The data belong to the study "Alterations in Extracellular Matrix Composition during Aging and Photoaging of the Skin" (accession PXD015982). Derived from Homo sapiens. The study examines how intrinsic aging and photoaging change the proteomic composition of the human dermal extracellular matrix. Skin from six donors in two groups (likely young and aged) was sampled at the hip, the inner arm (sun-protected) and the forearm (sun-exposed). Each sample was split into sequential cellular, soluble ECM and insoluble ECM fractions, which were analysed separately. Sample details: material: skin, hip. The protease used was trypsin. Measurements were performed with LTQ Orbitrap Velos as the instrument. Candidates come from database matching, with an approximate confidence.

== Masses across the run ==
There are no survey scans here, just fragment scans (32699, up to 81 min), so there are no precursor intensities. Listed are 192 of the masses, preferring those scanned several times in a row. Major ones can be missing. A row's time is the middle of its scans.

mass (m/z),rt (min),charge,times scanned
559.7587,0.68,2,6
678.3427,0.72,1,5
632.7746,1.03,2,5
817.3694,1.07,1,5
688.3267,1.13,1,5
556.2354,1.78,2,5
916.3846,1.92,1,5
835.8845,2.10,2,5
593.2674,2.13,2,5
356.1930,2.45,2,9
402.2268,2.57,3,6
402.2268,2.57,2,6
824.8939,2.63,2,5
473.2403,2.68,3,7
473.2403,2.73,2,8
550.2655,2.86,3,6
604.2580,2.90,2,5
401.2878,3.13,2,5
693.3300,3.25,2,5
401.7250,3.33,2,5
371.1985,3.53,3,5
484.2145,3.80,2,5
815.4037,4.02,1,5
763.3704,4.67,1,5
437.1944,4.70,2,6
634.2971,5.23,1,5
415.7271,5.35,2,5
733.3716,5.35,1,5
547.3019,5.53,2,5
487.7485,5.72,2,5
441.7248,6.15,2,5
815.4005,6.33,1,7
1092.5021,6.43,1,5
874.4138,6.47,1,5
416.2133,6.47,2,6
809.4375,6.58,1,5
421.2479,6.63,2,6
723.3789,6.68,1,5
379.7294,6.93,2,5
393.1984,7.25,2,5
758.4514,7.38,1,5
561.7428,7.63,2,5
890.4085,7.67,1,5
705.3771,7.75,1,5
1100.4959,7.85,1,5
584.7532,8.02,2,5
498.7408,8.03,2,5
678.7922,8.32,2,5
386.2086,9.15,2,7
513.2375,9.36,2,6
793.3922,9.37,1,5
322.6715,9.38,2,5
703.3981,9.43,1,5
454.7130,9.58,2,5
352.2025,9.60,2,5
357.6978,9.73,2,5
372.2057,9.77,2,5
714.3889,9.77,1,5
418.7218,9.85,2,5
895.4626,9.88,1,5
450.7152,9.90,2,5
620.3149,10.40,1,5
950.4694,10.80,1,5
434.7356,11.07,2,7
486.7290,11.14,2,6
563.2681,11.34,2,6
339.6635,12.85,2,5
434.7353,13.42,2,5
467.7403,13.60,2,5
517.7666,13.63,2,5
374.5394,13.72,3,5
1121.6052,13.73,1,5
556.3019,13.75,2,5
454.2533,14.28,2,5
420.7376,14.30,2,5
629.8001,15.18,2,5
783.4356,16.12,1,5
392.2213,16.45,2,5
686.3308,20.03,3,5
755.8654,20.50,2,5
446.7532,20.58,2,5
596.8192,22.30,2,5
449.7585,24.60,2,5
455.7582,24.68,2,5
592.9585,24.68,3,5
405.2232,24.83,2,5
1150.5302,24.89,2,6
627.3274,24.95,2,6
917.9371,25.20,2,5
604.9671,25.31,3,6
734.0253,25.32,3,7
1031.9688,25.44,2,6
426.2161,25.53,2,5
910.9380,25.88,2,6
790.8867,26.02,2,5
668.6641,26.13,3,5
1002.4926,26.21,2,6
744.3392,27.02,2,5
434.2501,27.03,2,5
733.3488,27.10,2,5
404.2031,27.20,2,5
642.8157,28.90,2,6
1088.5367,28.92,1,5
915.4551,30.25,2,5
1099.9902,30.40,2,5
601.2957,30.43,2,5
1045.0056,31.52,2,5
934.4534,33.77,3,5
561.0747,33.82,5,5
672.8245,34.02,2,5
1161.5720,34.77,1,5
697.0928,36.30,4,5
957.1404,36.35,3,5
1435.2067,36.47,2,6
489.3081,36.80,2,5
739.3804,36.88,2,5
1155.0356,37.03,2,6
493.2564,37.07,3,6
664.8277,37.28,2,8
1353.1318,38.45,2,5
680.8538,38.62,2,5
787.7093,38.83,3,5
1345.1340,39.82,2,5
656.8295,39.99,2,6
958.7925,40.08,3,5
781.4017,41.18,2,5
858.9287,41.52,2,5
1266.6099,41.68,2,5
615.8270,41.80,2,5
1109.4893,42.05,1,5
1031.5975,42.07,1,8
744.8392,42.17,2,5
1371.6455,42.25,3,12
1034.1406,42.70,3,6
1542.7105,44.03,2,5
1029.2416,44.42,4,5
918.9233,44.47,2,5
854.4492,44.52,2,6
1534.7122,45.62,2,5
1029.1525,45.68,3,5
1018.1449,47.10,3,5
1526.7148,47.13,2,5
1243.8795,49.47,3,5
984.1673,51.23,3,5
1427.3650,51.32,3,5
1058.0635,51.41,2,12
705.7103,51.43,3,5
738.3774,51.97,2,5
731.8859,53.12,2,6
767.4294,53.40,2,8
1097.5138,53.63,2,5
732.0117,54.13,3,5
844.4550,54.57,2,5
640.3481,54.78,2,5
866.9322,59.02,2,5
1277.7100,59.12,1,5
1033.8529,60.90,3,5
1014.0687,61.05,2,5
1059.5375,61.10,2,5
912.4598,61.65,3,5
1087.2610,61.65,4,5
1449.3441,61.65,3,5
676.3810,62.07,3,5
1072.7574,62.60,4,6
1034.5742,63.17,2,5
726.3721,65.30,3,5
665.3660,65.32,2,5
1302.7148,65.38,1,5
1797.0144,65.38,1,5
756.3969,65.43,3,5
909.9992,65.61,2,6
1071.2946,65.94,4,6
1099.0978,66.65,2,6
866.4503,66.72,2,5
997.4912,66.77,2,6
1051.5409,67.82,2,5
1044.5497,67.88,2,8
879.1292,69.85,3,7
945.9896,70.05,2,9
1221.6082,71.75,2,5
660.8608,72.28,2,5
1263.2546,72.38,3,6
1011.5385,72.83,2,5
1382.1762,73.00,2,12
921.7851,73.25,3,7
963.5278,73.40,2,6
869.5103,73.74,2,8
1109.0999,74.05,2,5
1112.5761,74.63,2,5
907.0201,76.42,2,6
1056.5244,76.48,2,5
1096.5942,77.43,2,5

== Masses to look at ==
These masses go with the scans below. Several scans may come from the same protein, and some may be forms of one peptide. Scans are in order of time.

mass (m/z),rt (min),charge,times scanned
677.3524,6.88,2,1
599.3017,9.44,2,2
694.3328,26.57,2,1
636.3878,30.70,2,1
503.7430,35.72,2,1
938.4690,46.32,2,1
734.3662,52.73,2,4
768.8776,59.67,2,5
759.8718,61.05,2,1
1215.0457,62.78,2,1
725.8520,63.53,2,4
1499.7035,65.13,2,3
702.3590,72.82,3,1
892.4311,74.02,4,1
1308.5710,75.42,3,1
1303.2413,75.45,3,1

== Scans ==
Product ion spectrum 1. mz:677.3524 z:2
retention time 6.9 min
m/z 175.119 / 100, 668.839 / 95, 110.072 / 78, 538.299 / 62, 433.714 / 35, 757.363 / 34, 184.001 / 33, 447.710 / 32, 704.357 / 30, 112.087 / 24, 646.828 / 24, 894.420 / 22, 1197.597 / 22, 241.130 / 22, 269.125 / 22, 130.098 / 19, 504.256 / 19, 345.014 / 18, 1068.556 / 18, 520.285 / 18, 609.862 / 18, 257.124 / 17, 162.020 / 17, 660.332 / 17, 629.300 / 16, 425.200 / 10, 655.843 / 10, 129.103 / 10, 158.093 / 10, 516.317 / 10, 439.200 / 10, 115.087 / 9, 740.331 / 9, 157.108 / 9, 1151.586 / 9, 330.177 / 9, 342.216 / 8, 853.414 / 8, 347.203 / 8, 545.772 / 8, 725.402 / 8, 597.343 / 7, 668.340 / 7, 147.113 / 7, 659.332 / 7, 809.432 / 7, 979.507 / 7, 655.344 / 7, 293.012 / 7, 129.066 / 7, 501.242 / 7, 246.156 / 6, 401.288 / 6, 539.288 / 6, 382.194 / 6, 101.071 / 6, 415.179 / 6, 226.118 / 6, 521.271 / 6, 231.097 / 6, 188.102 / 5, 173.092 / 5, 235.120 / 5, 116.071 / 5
ID: RENTQQHITAR, probability 99%
Source protein: Cathepsin G (CTSG, P08311)
Ion assignments: 101.071 imm(Q), 110.072 imm(H), 112.087 imm(R-NH3), 157.108 y1-H2O+, 158.093 y1-NH3+, 173.092 internal-TA, 175.119 y1+, 246.156 y2+, 257.124 internal-QQ, 269.125 b2-NH3+, 330.177 y3-NH3+, 347.203 y3+, 439.200 b7-NH3++, 447.710 b7++, 501.242 b4+, 504.256 b8++, 545.772 b9-H2O++, 597.343 y5+, 629.300 b5+, 668.839 parent-NH3++, 725.402 y6+, 740.331 b6-NH3+, 757.363 b6+, 894.420 b7+, 1068.556 y9+, 1197.597 y10+

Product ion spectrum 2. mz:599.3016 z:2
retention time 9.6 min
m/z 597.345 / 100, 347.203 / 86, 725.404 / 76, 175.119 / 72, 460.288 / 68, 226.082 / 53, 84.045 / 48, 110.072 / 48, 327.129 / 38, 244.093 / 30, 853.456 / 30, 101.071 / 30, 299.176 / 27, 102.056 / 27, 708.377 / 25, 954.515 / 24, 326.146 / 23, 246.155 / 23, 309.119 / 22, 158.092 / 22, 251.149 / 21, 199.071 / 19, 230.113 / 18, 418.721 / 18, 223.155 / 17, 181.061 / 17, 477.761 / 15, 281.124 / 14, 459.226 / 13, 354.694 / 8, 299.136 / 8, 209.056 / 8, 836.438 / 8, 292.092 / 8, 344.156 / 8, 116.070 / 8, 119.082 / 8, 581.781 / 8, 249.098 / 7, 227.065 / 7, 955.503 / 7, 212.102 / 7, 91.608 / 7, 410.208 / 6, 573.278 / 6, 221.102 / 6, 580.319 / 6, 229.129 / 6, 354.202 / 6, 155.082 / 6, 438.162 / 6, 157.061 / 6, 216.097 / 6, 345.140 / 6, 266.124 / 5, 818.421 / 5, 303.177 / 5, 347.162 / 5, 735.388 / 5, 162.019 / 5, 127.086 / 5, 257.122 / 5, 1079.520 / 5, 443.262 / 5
Relative to scan 1, the neutral mass is about 156.10 Da lighter. The peaks in common include that scan's y1+, y2+, y3+, y5+ and y6+. Shifted by that mass: scan 1's b4+ to 345.140 (b3+ here).
ID: ENTQQHITAR, probability 99%
Source protein: Cathepsin G (CTSG, P08311)
Ion assignments: 84.045 imm(E-H2O), 101.071 imm(Q), 102.056 a1+, 110.072 imm(H), 158.092 y1-NH3+, 175.119 y1+, 212.102 internal-TQ-H2O, 216.097 a2+, 223.155 internal-HI-CO, 226.082 b2-H2O+, 227.065 b2-NH3+, 229.129 y2-NH3+, 230.113 internal-TQ, 244.093 b2+, 246.155 y2+, 251.149 internal-HI, 257.122 internal-QQ, 266.124 internal-QH, 299.176 y5++, 326.146 internal-NTQ-H2O, 327.129 b3-H2O+, 344.156 internal-NTQ, 345.140 b3+, 347.203 y3+, 354.202 y6-H2O++, 354.694 y6-NH3++, 418.721 y7-NH3++, 443.262 y4-NH3+, 460.288 y4+, 477.761 y8++, 580.319 y5-NH3+, 597.345 y5+, 708.377 y6-NH3+, 725.404 y6+, 836.438 y7-NH3+, 853.456 y7+, 954.515 y8+

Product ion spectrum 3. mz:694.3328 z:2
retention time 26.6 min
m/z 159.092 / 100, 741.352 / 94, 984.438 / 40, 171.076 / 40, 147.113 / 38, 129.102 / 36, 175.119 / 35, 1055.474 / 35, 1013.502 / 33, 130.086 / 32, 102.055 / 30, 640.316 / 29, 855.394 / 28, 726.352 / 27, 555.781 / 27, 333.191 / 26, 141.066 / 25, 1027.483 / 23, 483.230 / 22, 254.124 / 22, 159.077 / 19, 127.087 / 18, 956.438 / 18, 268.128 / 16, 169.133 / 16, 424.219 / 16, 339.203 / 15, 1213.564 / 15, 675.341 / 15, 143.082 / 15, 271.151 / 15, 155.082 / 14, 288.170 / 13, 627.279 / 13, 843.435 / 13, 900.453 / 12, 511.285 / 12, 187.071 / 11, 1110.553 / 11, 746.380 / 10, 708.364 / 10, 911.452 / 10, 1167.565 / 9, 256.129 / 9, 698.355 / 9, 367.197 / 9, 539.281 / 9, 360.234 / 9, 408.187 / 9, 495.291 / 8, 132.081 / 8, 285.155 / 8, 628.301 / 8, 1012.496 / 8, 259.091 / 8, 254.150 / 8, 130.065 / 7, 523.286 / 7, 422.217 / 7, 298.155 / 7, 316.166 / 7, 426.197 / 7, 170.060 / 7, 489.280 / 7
ID: NRPDSGVEEAWK, probability 99%
Source protein: Periplakin (PPL, O60437)
Ion assignments: 102.055 imm(E), 129.102 y1-H2O+, 130.086 y1-NH3+, 147.113 y1+, 159.092 imm(W), 254.124 b2-NH3+, 271.151 b2+, 316.166 y2-NH3+, 333.191 y2+, 483.230 b4+, 627.279 b6+, 628.301 y11-H2O++, 698.355 a7+, 726.352 b7+, 855.394 b8+, 956.438 a9+, 984.438 b9+, 1027.483 a10+, 1055.474 b10+

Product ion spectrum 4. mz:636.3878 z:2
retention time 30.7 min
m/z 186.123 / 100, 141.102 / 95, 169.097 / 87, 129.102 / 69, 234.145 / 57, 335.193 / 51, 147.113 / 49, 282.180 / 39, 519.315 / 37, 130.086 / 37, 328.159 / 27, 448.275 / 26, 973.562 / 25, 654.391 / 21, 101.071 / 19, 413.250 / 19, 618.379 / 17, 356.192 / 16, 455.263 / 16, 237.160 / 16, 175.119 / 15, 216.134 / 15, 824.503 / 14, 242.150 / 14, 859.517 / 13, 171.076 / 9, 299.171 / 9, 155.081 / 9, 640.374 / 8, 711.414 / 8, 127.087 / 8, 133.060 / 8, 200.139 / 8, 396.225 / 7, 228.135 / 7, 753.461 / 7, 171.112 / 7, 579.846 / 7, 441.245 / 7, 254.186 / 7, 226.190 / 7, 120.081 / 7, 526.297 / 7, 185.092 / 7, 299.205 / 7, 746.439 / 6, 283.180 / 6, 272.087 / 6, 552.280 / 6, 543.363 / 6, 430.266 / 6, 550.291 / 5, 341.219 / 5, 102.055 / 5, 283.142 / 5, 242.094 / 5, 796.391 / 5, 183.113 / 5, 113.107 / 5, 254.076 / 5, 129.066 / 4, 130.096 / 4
ID: IK[Carbamidomethyl]NLQVALTSK, probability 65%; alternatively [Carbamidomethyl]-IKNLQVALTSK, probability 10%
Source protein: Collagen alpha-3(VI) chain (COL6A3, P12111), if the peptide is right
Ion assignments, taking the likeliest candidate: 101.071 imm(Q), 129.102 y1-H2O+, 130.086 y1-NH3+, 147.113 y1+, 171.112 internal-VA, 200.139 internal-NL-CO, 216.134 y2-H2O+, 228.135 internal-NL, 234.145 y2+, 242.150 internal-LQ, 282.180 b2-NH3+, 299.171 internal-QVA, 299.205 b2+, 335.193 y3+, 341.219 internal-LQV, 356.192 internal-NLQ, 396.225 b3-NH3+, 413.250 b3+, 430.266 y8++, 448.275 y4+, 455.263 internal-NLQV, 519.315 y5+, 579.846 y10++, 618.379 y6+, 654.391 b5+, 746.439 y7+, 753.461 b6+, 824.503 b7+, 859.517 y8+, 973.562 y9+

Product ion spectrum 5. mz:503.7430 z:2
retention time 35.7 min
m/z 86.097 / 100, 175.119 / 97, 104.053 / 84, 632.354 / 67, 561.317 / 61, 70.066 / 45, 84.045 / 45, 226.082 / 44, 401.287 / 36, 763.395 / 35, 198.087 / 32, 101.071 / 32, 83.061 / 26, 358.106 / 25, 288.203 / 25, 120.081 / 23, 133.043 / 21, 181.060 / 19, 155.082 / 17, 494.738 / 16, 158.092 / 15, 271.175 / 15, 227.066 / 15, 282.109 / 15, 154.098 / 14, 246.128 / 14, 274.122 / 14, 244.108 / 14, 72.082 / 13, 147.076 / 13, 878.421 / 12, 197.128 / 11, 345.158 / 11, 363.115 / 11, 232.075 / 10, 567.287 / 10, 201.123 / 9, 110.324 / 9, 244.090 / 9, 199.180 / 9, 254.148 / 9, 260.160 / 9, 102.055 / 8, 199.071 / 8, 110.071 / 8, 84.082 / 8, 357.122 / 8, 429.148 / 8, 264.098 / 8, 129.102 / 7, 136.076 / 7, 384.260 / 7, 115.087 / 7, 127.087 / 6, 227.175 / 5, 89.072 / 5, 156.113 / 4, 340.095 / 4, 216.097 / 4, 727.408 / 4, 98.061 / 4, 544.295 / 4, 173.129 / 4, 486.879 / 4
ID: QDMAC[Carbamidomethyl]LIR, probability 99%
Source protein: Keratin, type II cuticular Hb3 (KRT83, P78385) (or a close relative)
Ion assignments: 84.045 imm(Q-NH3), 86.097 imm(L/I), 101.071 a1+, 104.053 imm(M), 133.043 imm(C(cam)), 158.092 y1-NH3+, 175.119 y1+, 199.180 internal-LI-CO, 216.097 a2+, 226.082 b2-H2O+, 227.066 b2-NH3+, 227.175 internal-LI, 232.075 internal-AC[Carbamidomethyl], 244.090 b2+, 246.128 internal-C[Carbamidomethyl]L-CO, 271.175 y2-NH3+, 274.122 internal-C[Carbamidomethyl]L, 288.203 y2+, 345.158 internal-AC[Carbamidomethyl]L, 357.122 b3-H2O+, 358.106 b3-NH3+, 363.115 internal-MAC[Carbamidomethyl], 384.260 y3-NH3+, 401.287 y3+, 429.148 b4-NH3+, 494.738 parent-H2O++, 544.295 y4-NH3+, 561.317 y4+, 632.354 y5+, 763.395 y6+, 878.421 y7+

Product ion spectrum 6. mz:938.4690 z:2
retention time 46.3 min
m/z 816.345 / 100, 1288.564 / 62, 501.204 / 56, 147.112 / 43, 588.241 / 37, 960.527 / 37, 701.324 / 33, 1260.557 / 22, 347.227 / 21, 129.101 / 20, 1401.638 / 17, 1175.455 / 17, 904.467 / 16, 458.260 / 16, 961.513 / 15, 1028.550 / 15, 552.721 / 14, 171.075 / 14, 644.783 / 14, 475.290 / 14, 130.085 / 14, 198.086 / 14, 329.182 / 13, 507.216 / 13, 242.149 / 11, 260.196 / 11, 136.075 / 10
ID: GN[Deamidated]RGDSIDQC[Carbamidomethyl]ALIQSIK, probability 90%
Source protein: Collagen alpha-3(VI) chain (COL6A3, P12111)
Ion assignments: 129.101 y1-H2O+, 130.085 y1-NH3+, 147.112 y1+, 242.149 internal-IQ, 260.196 y2+, 329.182 internal-IQS, 347.227 y3+, 458.260 y4-NH3+, 475.290 y4+, 501.204 b5+, 552.721 b10++, 588.241 b6+, 644.783 b12++, 701.324 b7+, 816.345 b8+, 1175.455 b11+, 1260.557 a12+, 1288.564 b12+, 1401.638 b13+

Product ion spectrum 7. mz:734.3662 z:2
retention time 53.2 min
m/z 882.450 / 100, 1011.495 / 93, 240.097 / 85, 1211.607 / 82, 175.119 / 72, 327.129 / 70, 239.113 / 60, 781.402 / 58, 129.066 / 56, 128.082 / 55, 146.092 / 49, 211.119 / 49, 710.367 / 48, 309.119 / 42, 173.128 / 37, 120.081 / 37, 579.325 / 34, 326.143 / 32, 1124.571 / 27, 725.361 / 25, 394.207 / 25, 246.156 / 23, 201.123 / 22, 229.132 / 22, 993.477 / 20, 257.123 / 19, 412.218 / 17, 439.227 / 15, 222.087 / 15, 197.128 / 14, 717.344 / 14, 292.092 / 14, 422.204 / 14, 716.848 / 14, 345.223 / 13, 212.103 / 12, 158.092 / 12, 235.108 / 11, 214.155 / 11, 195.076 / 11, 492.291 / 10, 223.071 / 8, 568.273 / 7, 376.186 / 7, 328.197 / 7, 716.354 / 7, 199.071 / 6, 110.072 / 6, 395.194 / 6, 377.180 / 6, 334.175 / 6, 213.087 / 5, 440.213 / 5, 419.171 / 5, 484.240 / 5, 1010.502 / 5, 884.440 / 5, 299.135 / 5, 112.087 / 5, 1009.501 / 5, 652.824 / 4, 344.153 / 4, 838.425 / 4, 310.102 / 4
ID: QQSLETAMSFVAR, probability 99%
Source protein: Collagen alpha-3(VI) chain (COL6A3, P12111)
Ion assignments: 112.087 imm(R-NH3), 120.081 imm(F), 158.092 y1-NH3+, 173.128 internal-SL-CO, 175.119 y1+, 201.123 internal-SL, 229.132 a2+, 235.108 internal-SF, 239.113 b2-H2O+, 240.097 b2-NH3+, 246.156 y2+, 257.123 b2+, 326.143 b3-H2O+, 327.129 b3-NH3+, 328.197 y3-NH3+, 334.175 internal-SFV, 344.153 b3+, 345.223 y3+, 439.227 b4-H2O+, 440.213 b4-NH3+, 492.291 y4+, 568.273 b5-H2O+, 579.325 y5+, 710.367 y6+, 725.361 parent-H2O++, 781.402 y7+, 882.450 y8+, 993.477 y9-H2O+, 1011.495 y9+, 1124.571 y10+, 1211.607 y11+

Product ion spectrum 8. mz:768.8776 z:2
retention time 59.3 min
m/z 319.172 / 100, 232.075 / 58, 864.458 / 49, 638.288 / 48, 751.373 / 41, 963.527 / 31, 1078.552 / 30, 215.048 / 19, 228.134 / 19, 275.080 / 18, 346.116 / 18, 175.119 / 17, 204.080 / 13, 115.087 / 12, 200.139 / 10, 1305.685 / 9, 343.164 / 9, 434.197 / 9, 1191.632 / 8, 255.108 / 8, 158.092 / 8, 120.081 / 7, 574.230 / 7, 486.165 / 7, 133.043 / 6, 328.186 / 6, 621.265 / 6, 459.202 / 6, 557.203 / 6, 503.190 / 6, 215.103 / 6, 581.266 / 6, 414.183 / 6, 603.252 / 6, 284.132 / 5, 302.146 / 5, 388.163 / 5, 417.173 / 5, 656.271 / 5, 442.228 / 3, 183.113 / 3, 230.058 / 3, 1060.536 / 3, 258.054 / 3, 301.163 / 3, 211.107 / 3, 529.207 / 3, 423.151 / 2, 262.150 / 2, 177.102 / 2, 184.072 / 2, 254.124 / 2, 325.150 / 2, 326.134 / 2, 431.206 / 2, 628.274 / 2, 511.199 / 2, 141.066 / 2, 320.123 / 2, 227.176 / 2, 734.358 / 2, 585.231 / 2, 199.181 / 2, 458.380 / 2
ID: AC[Carbamidomethyl]NLDVILGFDGSR, probability 99%
Source protein: Collagen alpha-3(VI) chain (COL6A3, P12111)
Ion assignments: 120.081 imm(F), 133.043 imm(C(cam)), 158.092 y1-NH3+, 175.119 y1+, 199.181 internal-IL-CO, 200.139 internal-NL-CO, 204.080 a2+, 215.103 internal-DV, 227.176 internal-IL, 228.134 internal-NL, 232.075 b2+, 262.150 y2+, 275.080 internal-C[Carbamidomethyl]N, 301.163 y3-H2O+, 302.146 y3-NH3+, 319.172 y3+, 320.123 internal-GFD, 328.186 internal-LDV, 346.116 b3+, 388.163 internal-C[Carbamidomethyl]NL, 417.173 y4-NH3+, 431.206 a4+, 434.197 y4+, 442.228 internal-NLDV, 459.202 b4+, 503.190 internal-C[Carbamidomethyl]NLD, 557.203 b5-NH3+, 574.230 b5+, 581.266 y5+, 621.265 y6-NH3+, 638.288 y6+, 656.271 b6-NH3+, 751.373 y7+, 864.458 y8+, 963.527 y9+, 1060.536 y10-H2O+, 1078.552 y10+, 1191.632 y11+, 1305.685 y12+

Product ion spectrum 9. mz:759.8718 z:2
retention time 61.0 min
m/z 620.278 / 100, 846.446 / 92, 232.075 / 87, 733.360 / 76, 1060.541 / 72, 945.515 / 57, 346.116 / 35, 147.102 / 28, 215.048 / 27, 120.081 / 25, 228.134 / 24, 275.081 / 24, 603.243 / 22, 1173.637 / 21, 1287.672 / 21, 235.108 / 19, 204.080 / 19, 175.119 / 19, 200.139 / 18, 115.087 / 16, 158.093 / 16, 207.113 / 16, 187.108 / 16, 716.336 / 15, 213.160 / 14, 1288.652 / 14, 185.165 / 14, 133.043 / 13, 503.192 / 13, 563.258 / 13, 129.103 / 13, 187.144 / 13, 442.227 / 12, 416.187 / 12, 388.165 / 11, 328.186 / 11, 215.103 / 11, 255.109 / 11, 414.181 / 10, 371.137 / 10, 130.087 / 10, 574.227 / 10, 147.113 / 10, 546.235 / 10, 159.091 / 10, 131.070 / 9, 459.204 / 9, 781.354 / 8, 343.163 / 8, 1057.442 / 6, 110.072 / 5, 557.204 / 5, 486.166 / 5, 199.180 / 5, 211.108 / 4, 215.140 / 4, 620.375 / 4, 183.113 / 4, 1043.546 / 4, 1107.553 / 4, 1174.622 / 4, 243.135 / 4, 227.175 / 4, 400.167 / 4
Relative to scan 8, this peptide measures about 18.01 Da lighter. Shared peaks include scan 8's b2+, b3+, b4+, b5+ and y1+. Shifted by that mass: that scan's y4+ to 416.187, y5+ to 563.258, y6+ to 620.278, y7+ to 733.360, y8+ to 846.446.
ID: AC[Carbamidomethyl]NLDVILGFD[Dehydrated]GSR, probability 65%; alternatively AC[Carbamidomethyl]NLDVILGFDGS[Dehydrated]R, probability 20%
Source protein: Collagen alpha-3(VI) chain (COL6A3, P12111)
Ion assignments, taking the likeliest candidate: 120.081 imm(F), 133.043 imm(C(cam)), 158.093 y1-NH3+, 175.119 y1+, 185.165 internal-VI-CO, 187.108 internal-DV-CO, 199.180 internal-IL-CO, 200.139 internal-NL-CO, 204.080 a2+, 213.160 internal-VI, 215.103 internal-DV, 227.175 internal-IL, 228.134 internal-NL, 232.075 b2+, 275.081 internal-C[Carbamidomethyl]N, 328.186 internal-LDV, 343.163 internal-NLD, 346.116 b3+, 388.165 internal-C[Carbamidomethyl]NL, 416.187 y4+, 442.227 internal-NLDV, 459.204 b4+, 503.192 internal-C[Carbamidomethyl]NLD, 546.235 y5-NH3+, 557.204 b5-NH3+, 563.258 y5+, 574.227 b5+, 603.243 y6-NH3+, 620.278 y6+, 716.336 y7-NH3+, 733.360 y7+, 846.446 y8+, 945.515 y9+, 1060.541 y10+, 1173.637 y11+, 1287.672 y12+

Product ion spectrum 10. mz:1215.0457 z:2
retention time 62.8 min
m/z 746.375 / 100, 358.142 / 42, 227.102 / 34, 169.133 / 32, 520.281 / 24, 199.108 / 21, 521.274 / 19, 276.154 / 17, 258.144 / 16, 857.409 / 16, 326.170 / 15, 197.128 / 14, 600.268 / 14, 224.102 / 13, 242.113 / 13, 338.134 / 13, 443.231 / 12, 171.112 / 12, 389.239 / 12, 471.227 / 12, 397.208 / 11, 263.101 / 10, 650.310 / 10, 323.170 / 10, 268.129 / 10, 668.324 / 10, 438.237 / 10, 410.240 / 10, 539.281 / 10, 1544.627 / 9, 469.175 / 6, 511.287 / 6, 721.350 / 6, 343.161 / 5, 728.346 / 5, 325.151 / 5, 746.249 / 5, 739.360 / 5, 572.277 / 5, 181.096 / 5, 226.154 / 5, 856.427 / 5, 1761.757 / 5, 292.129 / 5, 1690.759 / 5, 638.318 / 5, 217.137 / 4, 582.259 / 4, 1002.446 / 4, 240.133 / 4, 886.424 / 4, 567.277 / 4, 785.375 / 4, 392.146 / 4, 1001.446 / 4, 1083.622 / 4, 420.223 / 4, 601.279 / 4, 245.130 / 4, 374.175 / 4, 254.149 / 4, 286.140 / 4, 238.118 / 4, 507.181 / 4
ID: TPSGPVEAFDFDEYQPEMLEK, probability 99%
Source protein: Collagen alpha-3(VI) chain (COL6A3, P12111)
Ion assignments: 169.133 internal-PV-CO, 171.112 a2+, 181.096 b2-H2O+, 197.128 internal-PV, 199.108 b2+, 217.137 internal-ML-CO, 224.102 internal-PSG-H2O, 227.102 internal-PE, 242.113 internal-PSG, 245.130 internal-ML, 254.149 internal-GPV, 258.144 a3+, 263.101 internal-FD, 268.129 b3-H2O+, 276.154 y2+, 286.140 b3+, 292.129 internal-YQ, 325.151 b4-H2O+, 326.170 internal-PVE, 343.161 b4+, 358.142 internal-PEM, 374.175 internal-EML, 389.239 y3+, 392.146 internal-FDE, 397.208 internal-PVEA, 438.237 internal-PSGPV, 471.227 internal-PEML, 511.287 a6+, 520.281 y4+, 521.274 b6-H2O+, 539.281 b6+, 567.277 internal-PSGPVE, 600.268 internal-PEMLE, 650.310 b7-H2O+, 668.324 b7+, 721.350 b8-H2O+, 739.360 b8+, 746.375 y6+, 856.427 y7-H2O+, 857.409 y7-NH3+, 886.424 b9+, 1001.446 b10+, 1002.446 b10+ isotope, 1761.757 y14+

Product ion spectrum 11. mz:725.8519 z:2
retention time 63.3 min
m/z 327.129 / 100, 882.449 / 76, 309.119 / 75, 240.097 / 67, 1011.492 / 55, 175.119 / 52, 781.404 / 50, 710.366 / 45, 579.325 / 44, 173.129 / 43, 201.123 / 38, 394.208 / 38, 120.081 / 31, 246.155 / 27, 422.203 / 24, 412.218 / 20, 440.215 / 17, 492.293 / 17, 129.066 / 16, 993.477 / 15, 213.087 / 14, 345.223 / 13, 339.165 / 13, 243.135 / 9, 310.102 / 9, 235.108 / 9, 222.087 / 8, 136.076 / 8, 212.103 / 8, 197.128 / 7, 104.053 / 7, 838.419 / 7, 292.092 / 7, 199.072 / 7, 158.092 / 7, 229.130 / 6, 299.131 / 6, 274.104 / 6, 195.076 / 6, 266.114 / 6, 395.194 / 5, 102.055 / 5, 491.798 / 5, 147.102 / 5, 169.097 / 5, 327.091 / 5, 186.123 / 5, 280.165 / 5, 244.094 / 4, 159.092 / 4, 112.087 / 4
Relative to scan 7, this peptide measures about 17.03 Da lighter. Shared peaks include that scan's y2+, y3+, y4+, y5+, y6+, y7+, y8+ and y9+. Moved by the same mass: that scan's b2+ to 240.097, b3+ to 327.129.
ID: [Gln->pyro-Glu]-QQSLETAMSFVAR, probability 99%
Source protein: Collagen alpha-3(VI) chain (COL6A3, P12111)
Ion assignments: 102.055 imm(E), 104.053 imm(M), 112.087 imm(R-NH3), 120.081 imm(F), 158.092 y1-NH3+, 173.129 internal-SL-CO, 175.119 y1+, 201.123 internal-SL, 212.103 a2+, 222.087 b2-H2O+, 229.130 y2-NH3+, 235.108 internal-SF, 240.097 b2+, 243.135 internal-LE, 246.155 y2+, 299.131 a3+, 309.119 b3-H2O+, 310.102 b3-NH3+, 327.129 b3+, 345.223 y3+, 412.218 a4+, 422.203 b4-H2O+, 440.215 b4+, 492.293 y4+, 579.325 y5+, 710.366 y6+, 781.404 y7+, 882.449 y8+, 993.477 y9-H2O+, 1011.492 y9+

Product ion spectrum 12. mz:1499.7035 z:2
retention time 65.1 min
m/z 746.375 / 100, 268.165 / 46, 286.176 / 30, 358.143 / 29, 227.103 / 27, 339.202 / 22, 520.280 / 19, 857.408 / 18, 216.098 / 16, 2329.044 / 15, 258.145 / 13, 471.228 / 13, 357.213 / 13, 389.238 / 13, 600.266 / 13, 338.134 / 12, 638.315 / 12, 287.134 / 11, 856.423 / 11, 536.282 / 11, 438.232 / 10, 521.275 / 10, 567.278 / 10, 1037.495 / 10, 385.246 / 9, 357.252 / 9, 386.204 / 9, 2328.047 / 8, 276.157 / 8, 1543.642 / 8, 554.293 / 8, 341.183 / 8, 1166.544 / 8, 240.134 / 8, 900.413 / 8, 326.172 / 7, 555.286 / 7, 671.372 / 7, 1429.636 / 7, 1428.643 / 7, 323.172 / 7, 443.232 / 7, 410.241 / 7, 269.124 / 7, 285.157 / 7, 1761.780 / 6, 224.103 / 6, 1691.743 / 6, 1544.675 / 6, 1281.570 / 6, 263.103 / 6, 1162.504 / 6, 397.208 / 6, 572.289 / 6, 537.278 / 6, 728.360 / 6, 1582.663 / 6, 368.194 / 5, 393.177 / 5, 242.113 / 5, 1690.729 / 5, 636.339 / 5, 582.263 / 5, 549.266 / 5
Against scan 10, the neutral mass is about 569.32 Da heavier. The peaks in common include that scan's y2+, y3+, y4+, y6+ and y14+.
ID: VSVVANTPSGPVEAFDFDEYQPEMLEK, probability 99%
Source protein: Collagen alpha-3(VI) chain (COL6A3, P12111)
Ion assignments: 216.098 internal-NT, 224.103 internal-PSG-H2O, 227.103 internal-PE, 242.113 internal-PSG, 258.145 y2-H2O+, 263.103 internal-FD, 268.165 b3-H2O+, 269.124 internal-ANT-H2O, 276.157 y2+, 285.157 internal-VAN, 286.176 b3+, 287.134 internal-ANT, 326.172 internal-PVE, 341.183 internal-SGPV, 357.213 internal-SVVA, 357.252 a4+, 358.143 internal-PEM, 385.246 b4+, 386.204 internal-VANT, 389.238 y3+, 397.208 internal-PVEA, 438.232 internal-PSGPV, 471.228 internal-PEML, 520.280 y4+, 567.278 internal-PSGPVE, 600.266 internal-PEMLE, 671.372 b7+, 728.360 y6-H2O+, 746.375 y6+, 856.423 y7-H2O+, 857.408 y7-NH3+, 1037.495 y8+, 1166.544 y9+, 1281.570 y10+, 1428.643 y11+, 1429.636 y11+ isotope, 1543.642 y12+, 1690.729 y13+, 1691.743 y13+ isotope, 1761.780 y14+, 2328.047 y20+, 2329.044 y20+ isotope

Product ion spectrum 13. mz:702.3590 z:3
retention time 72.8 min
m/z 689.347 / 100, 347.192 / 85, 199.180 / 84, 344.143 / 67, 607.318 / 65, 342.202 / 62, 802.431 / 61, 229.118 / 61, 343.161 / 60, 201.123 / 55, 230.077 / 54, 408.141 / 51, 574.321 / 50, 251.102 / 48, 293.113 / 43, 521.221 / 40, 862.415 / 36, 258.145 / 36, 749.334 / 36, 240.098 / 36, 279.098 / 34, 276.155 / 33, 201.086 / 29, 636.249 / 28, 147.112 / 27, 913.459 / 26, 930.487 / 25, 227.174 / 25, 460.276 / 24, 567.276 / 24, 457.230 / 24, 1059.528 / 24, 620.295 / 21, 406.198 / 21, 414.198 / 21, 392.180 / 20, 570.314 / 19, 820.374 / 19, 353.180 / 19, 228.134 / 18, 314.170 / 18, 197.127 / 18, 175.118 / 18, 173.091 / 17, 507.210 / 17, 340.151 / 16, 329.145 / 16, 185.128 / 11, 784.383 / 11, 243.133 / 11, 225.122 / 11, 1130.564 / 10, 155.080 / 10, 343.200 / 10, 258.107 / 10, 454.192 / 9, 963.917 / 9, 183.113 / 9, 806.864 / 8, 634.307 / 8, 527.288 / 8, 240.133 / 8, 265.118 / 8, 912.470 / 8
ID: LLDLDYELAEQLDNIAEK, probability 99%
Source protein: Collagen alpha-3(VI) chain (COL6A3, P12111)
Ion assignments: 147.112 y1+, 173.091 internal-AE-CO, 185.128 internal-LA, 199.180 a2+, 201.086 internal-AE, 201.123 internal-LD-CO, 225.122 internal-EL-H2O, 227.174 b2+, 228.134 internal-NI, 229.118 internal-LD, 230.077 internal-DN, 240.098 internal-EQ-H2O, 243.133 internal-EL, 251.102 internal-DY-CO, 258.107 internal-EQ, 258.145 y2-H2O+, 265.118 internal-YE-CO, 276.155 y2+, 279.098 internal-DY, 293.113 internal-YE, 314.170 internal-ELA, 329.145 internal-AEQ, 342.202 b3+, 343.161 internal-LDN, 344.143 internal-DLD, 347.192 y3+, 392.180 internal-LDY, 406.198 internal-YEL, 408.141 internal-DYE, 414.198 internal-DNIA, 457.230 y8-NH3++, 460.276 y4+, 507.210 internal-DLDY, 521.221 internal-LDYE, 570.314 b5+, 574.321 y5+, 689.347 y6+, 802.431 y7+, 862.415 b7+, 912.470 y8-H2O+, 913.459 y8-NH3+, 930.487 y8+, 1059.528 y9+, 1130.564 y10+

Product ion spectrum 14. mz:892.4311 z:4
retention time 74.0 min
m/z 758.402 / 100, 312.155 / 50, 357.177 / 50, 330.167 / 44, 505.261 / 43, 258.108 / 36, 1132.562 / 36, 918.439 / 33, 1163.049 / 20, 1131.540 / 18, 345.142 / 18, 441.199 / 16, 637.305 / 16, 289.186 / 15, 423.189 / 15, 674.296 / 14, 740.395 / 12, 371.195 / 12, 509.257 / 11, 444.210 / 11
ID: VQELSELSEQVLETLHDAM[Oxidation]HETLC[Carbamidomethyl]PGVTDAAK, probability 50%
Source protein: Collagen alpha-3(VI) chain (COL6A3, P12111), if the peptide is right
Ion assignments: 258.108 internal-QE, 289.186 y3+, 312.155 internal-ELS-H2O, 330.167 internal-ELS, 345.142 internal-SEQ, 357.177 b3+, 371.195 y8-NH3++, 444.210 internal-SEQV, 505.261 y5+, 740.395 y8-H2O+, 758.402 y8+, 918.439 y9+, 1132.562 y11+, 1163.049 y21++

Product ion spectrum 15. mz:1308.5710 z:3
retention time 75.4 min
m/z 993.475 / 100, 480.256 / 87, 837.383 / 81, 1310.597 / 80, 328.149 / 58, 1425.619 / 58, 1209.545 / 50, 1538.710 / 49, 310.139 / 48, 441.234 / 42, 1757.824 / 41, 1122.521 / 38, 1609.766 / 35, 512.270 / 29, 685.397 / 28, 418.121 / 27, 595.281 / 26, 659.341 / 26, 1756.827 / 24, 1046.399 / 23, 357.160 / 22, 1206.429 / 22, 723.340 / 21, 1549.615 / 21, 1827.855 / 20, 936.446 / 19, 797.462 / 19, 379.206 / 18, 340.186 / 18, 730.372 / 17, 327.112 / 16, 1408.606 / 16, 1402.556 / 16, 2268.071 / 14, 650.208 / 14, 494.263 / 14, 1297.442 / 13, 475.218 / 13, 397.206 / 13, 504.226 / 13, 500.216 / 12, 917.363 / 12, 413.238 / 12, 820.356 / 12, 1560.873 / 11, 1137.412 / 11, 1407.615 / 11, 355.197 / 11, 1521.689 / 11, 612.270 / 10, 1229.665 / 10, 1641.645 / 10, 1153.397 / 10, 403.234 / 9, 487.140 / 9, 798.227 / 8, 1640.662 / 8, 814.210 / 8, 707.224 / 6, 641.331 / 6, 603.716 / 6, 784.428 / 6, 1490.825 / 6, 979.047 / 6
ID: C[Carbamidomethyl]PC[Carbamidomethyl]C[Carbamidomethyl]YGPLEC[Carbamidomethyl]P[Oxidation]VFPTELAFALDTSEGVNQDTFGR, probability 60%; alternatively C[Carbamidomethyl]PC[Carbamidomethyl]C[Carbamidomethyl]YGPLEC[Carbamidomethyl]PVFP[Oxidation]TELAFALDTSEGVNQDTFGR, probability 10%
Source protein: Collagen alpha-3(VI) chain (COL6A3, P12111), if the peptide is right
Ion assignments, taking the likeliest candidate: 310.139 internal-PTE-H2O, 328.149 internal-PTE, 340.186 internal-PLE, 379.206 y3+, 397.206 internal-GPLE, 403.234 internal-LAFA, 418.121 b3+, 441.234 internal-PTEL, 475.218 internal-FPTE, 480.256 y4+, 500.216 internal-PLEC[Carbamidomethyl], 512.270 internal-PTELA, 595.281 y5+, 659.341 internal-PTELAF, 723.340 y6+, 798.227 b6+, 820.356 y7-NH3+, 837.383 y7+, 936.446 y8+, 993.475 y9+, 1122.521 y10+, 1137.412 b9+, 1209.545 y11+, 1297.442 b10+, 1310.597 y12+, 1407.615 y13-H2O+, 1408.606 y13-NH3+, 1425.619 y13+, 1521.689 y14-NH3+, 1538.710 y14+, 1609.766 y15+, 1756.827 y16+, 1757.824 y16+ isotope, 1827.855 y17+, 2268.071 y21+

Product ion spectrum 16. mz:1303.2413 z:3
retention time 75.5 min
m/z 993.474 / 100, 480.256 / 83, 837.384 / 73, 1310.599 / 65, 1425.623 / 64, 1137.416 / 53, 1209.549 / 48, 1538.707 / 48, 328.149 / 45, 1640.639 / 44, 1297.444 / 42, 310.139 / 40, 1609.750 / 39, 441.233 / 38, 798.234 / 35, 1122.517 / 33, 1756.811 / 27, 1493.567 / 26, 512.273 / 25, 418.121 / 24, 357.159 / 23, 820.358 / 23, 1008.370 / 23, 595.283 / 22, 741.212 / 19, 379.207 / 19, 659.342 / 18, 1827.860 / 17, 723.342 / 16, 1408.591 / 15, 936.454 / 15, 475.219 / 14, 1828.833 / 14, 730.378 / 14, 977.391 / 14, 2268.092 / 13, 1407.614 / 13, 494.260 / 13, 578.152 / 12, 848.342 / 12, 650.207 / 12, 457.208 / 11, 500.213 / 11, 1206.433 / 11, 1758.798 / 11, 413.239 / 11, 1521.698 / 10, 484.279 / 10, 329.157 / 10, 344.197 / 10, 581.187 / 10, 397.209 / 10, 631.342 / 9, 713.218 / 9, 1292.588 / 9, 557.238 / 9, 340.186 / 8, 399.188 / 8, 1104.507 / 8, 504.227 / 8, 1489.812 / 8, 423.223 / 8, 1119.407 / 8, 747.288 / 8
ID: C[Carbamidomethyl]PC[Carbamidomethyl]C[Carbamidomethyl]YGPLEC[Carbamidomethyl]PVFPTELAFALDTSEGVNQDTFGR, probability 99%
Source protein: Collagen alpha-3(VI) chain (COL6A3, P12111)
Ion assignments: 310.139 internal-PTE-H2O, 328.149 internal-PTE, 340.186 internal-PLE, 344.197 internal-PVF, 357.159 internal-C[Carbamidomethyl]PV, 379.207 y3+, 397.209 internal-GPLE, 418.121 b3+, 441.233 internal-PTEL, 475.219 internal-FPTE, 480.256 y4+, 500.213 internal-PLEC[Carbamidomethyl], 504.227 internal-C[Carbamidomethyl]PVF, 512.273 internal-PTELA, 578.152 b4+, 581.187 internal-PC[Carbamidomethyl]C[Carbamidomethyl]Y, 595.283 y5+, 659.342 internal-PTELAF, 713.218 a5+, 723.342 y6+, 741.212 b5+, 798.234 b6+, 820.358 y7-NH3+, 837.384 y7+, 936.454 y8+, 993.474 y9+, 1008.370 b8+, 1104.507 y10-H2O+, 1119.407 b9-H2O+, 1122.517 y10+, 1137.416 b9+, 1209.549 y11+, 1292.588 y12-H2O+, 1297.444 b10+, 1310.599 y12+, 1407.614 y13-H2O+, 1408.591 y13-NH3+, 1425.623 y13+, 1493.567 b12+, 1538.707 y14+, 1609.750 y15+, 1640.639 b13+, 1756.811 y16+, 1827.860 y17+, 2268.092 y21+

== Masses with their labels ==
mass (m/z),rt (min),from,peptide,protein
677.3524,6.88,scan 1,RENTQQHITAR,CTSG
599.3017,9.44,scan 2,ENTQQHITAR,CTSG
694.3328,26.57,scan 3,NRPDSGVEEAWK,PPL
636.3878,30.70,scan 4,IK[Carbamidomethyl]NLQVALTSK (uncertain),"COL6A3, if the peptide is right"
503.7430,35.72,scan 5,QDMAC[Carbamidomethyl]LIR,KRT83 (or a close relative)
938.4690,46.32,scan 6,GN[Deamidated]RGDSIDQC[Carbamidomethyl]ALIQSIK,COL6A3
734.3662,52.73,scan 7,QQSLETAMSFVAR,COL6A3
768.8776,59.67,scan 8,AC[Carbamidomethyl]NLDVILGFDGSR,COL6A3
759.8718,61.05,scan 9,AC[Carbamidomethyl]NLDVILGFD[Dehydrated]GSR (site uncertain),COL6A3
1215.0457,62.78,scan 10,TPSGPVEAFDFDEYQPEMLEK,COL6A3
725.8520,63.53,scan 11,[Gln->pyro-Glu]-QQSLETAMSFVAR,COL6A3
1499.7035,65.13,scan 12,VSVVANTPSGPVEAFDFDEYQPEMLEK,COL6A3
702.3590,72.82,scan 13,LLDLDYELAEQLDNIAEK,COL6A3
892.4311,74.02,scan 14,VQELSELSEQVLETLHDAM[Oxidation]HETLC[Carbamidomethyl]PGVTDAAK (uncertain),"COL6A3, if the peptide is right"
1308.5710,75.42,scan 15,C[Carbamidomethyl]PC[Carbamidomethyl]C[Carbamidomethyl]YGPLEC[Carbamidomethyl]P[Oxidation]VFPTELAFALDTSEGVNQDTFGR (uncertain),"COL6A3, if the peptide is right"
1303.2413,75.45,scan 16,C[Carbamidomethyl]PC[Carbamidomethyl]C[Carbamidomethyl]YGPLEC[Carbamidomethyl]PVFPTELAFALDTSEGVNQDTFGR,COL6A3

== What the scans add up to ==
- Scans 1 and 2: 2 peptides of Cathepsin G (CTSG, P08311). These scans cover residues 82-92 of its 255 residues.
- Scans 6, 7, 8, 9, 10, 11, 12, 13 and 16: 7 peptides of Collagen alpha-3(VI) chain (COL6A3, P12111). These scans cover residues 1834-1847, 1887-1913, 2010-2027, 2368-2384, 2387-2420 and 2484-2496 of its 3177 residues. Scans 4, 14 and 15 may belong here too.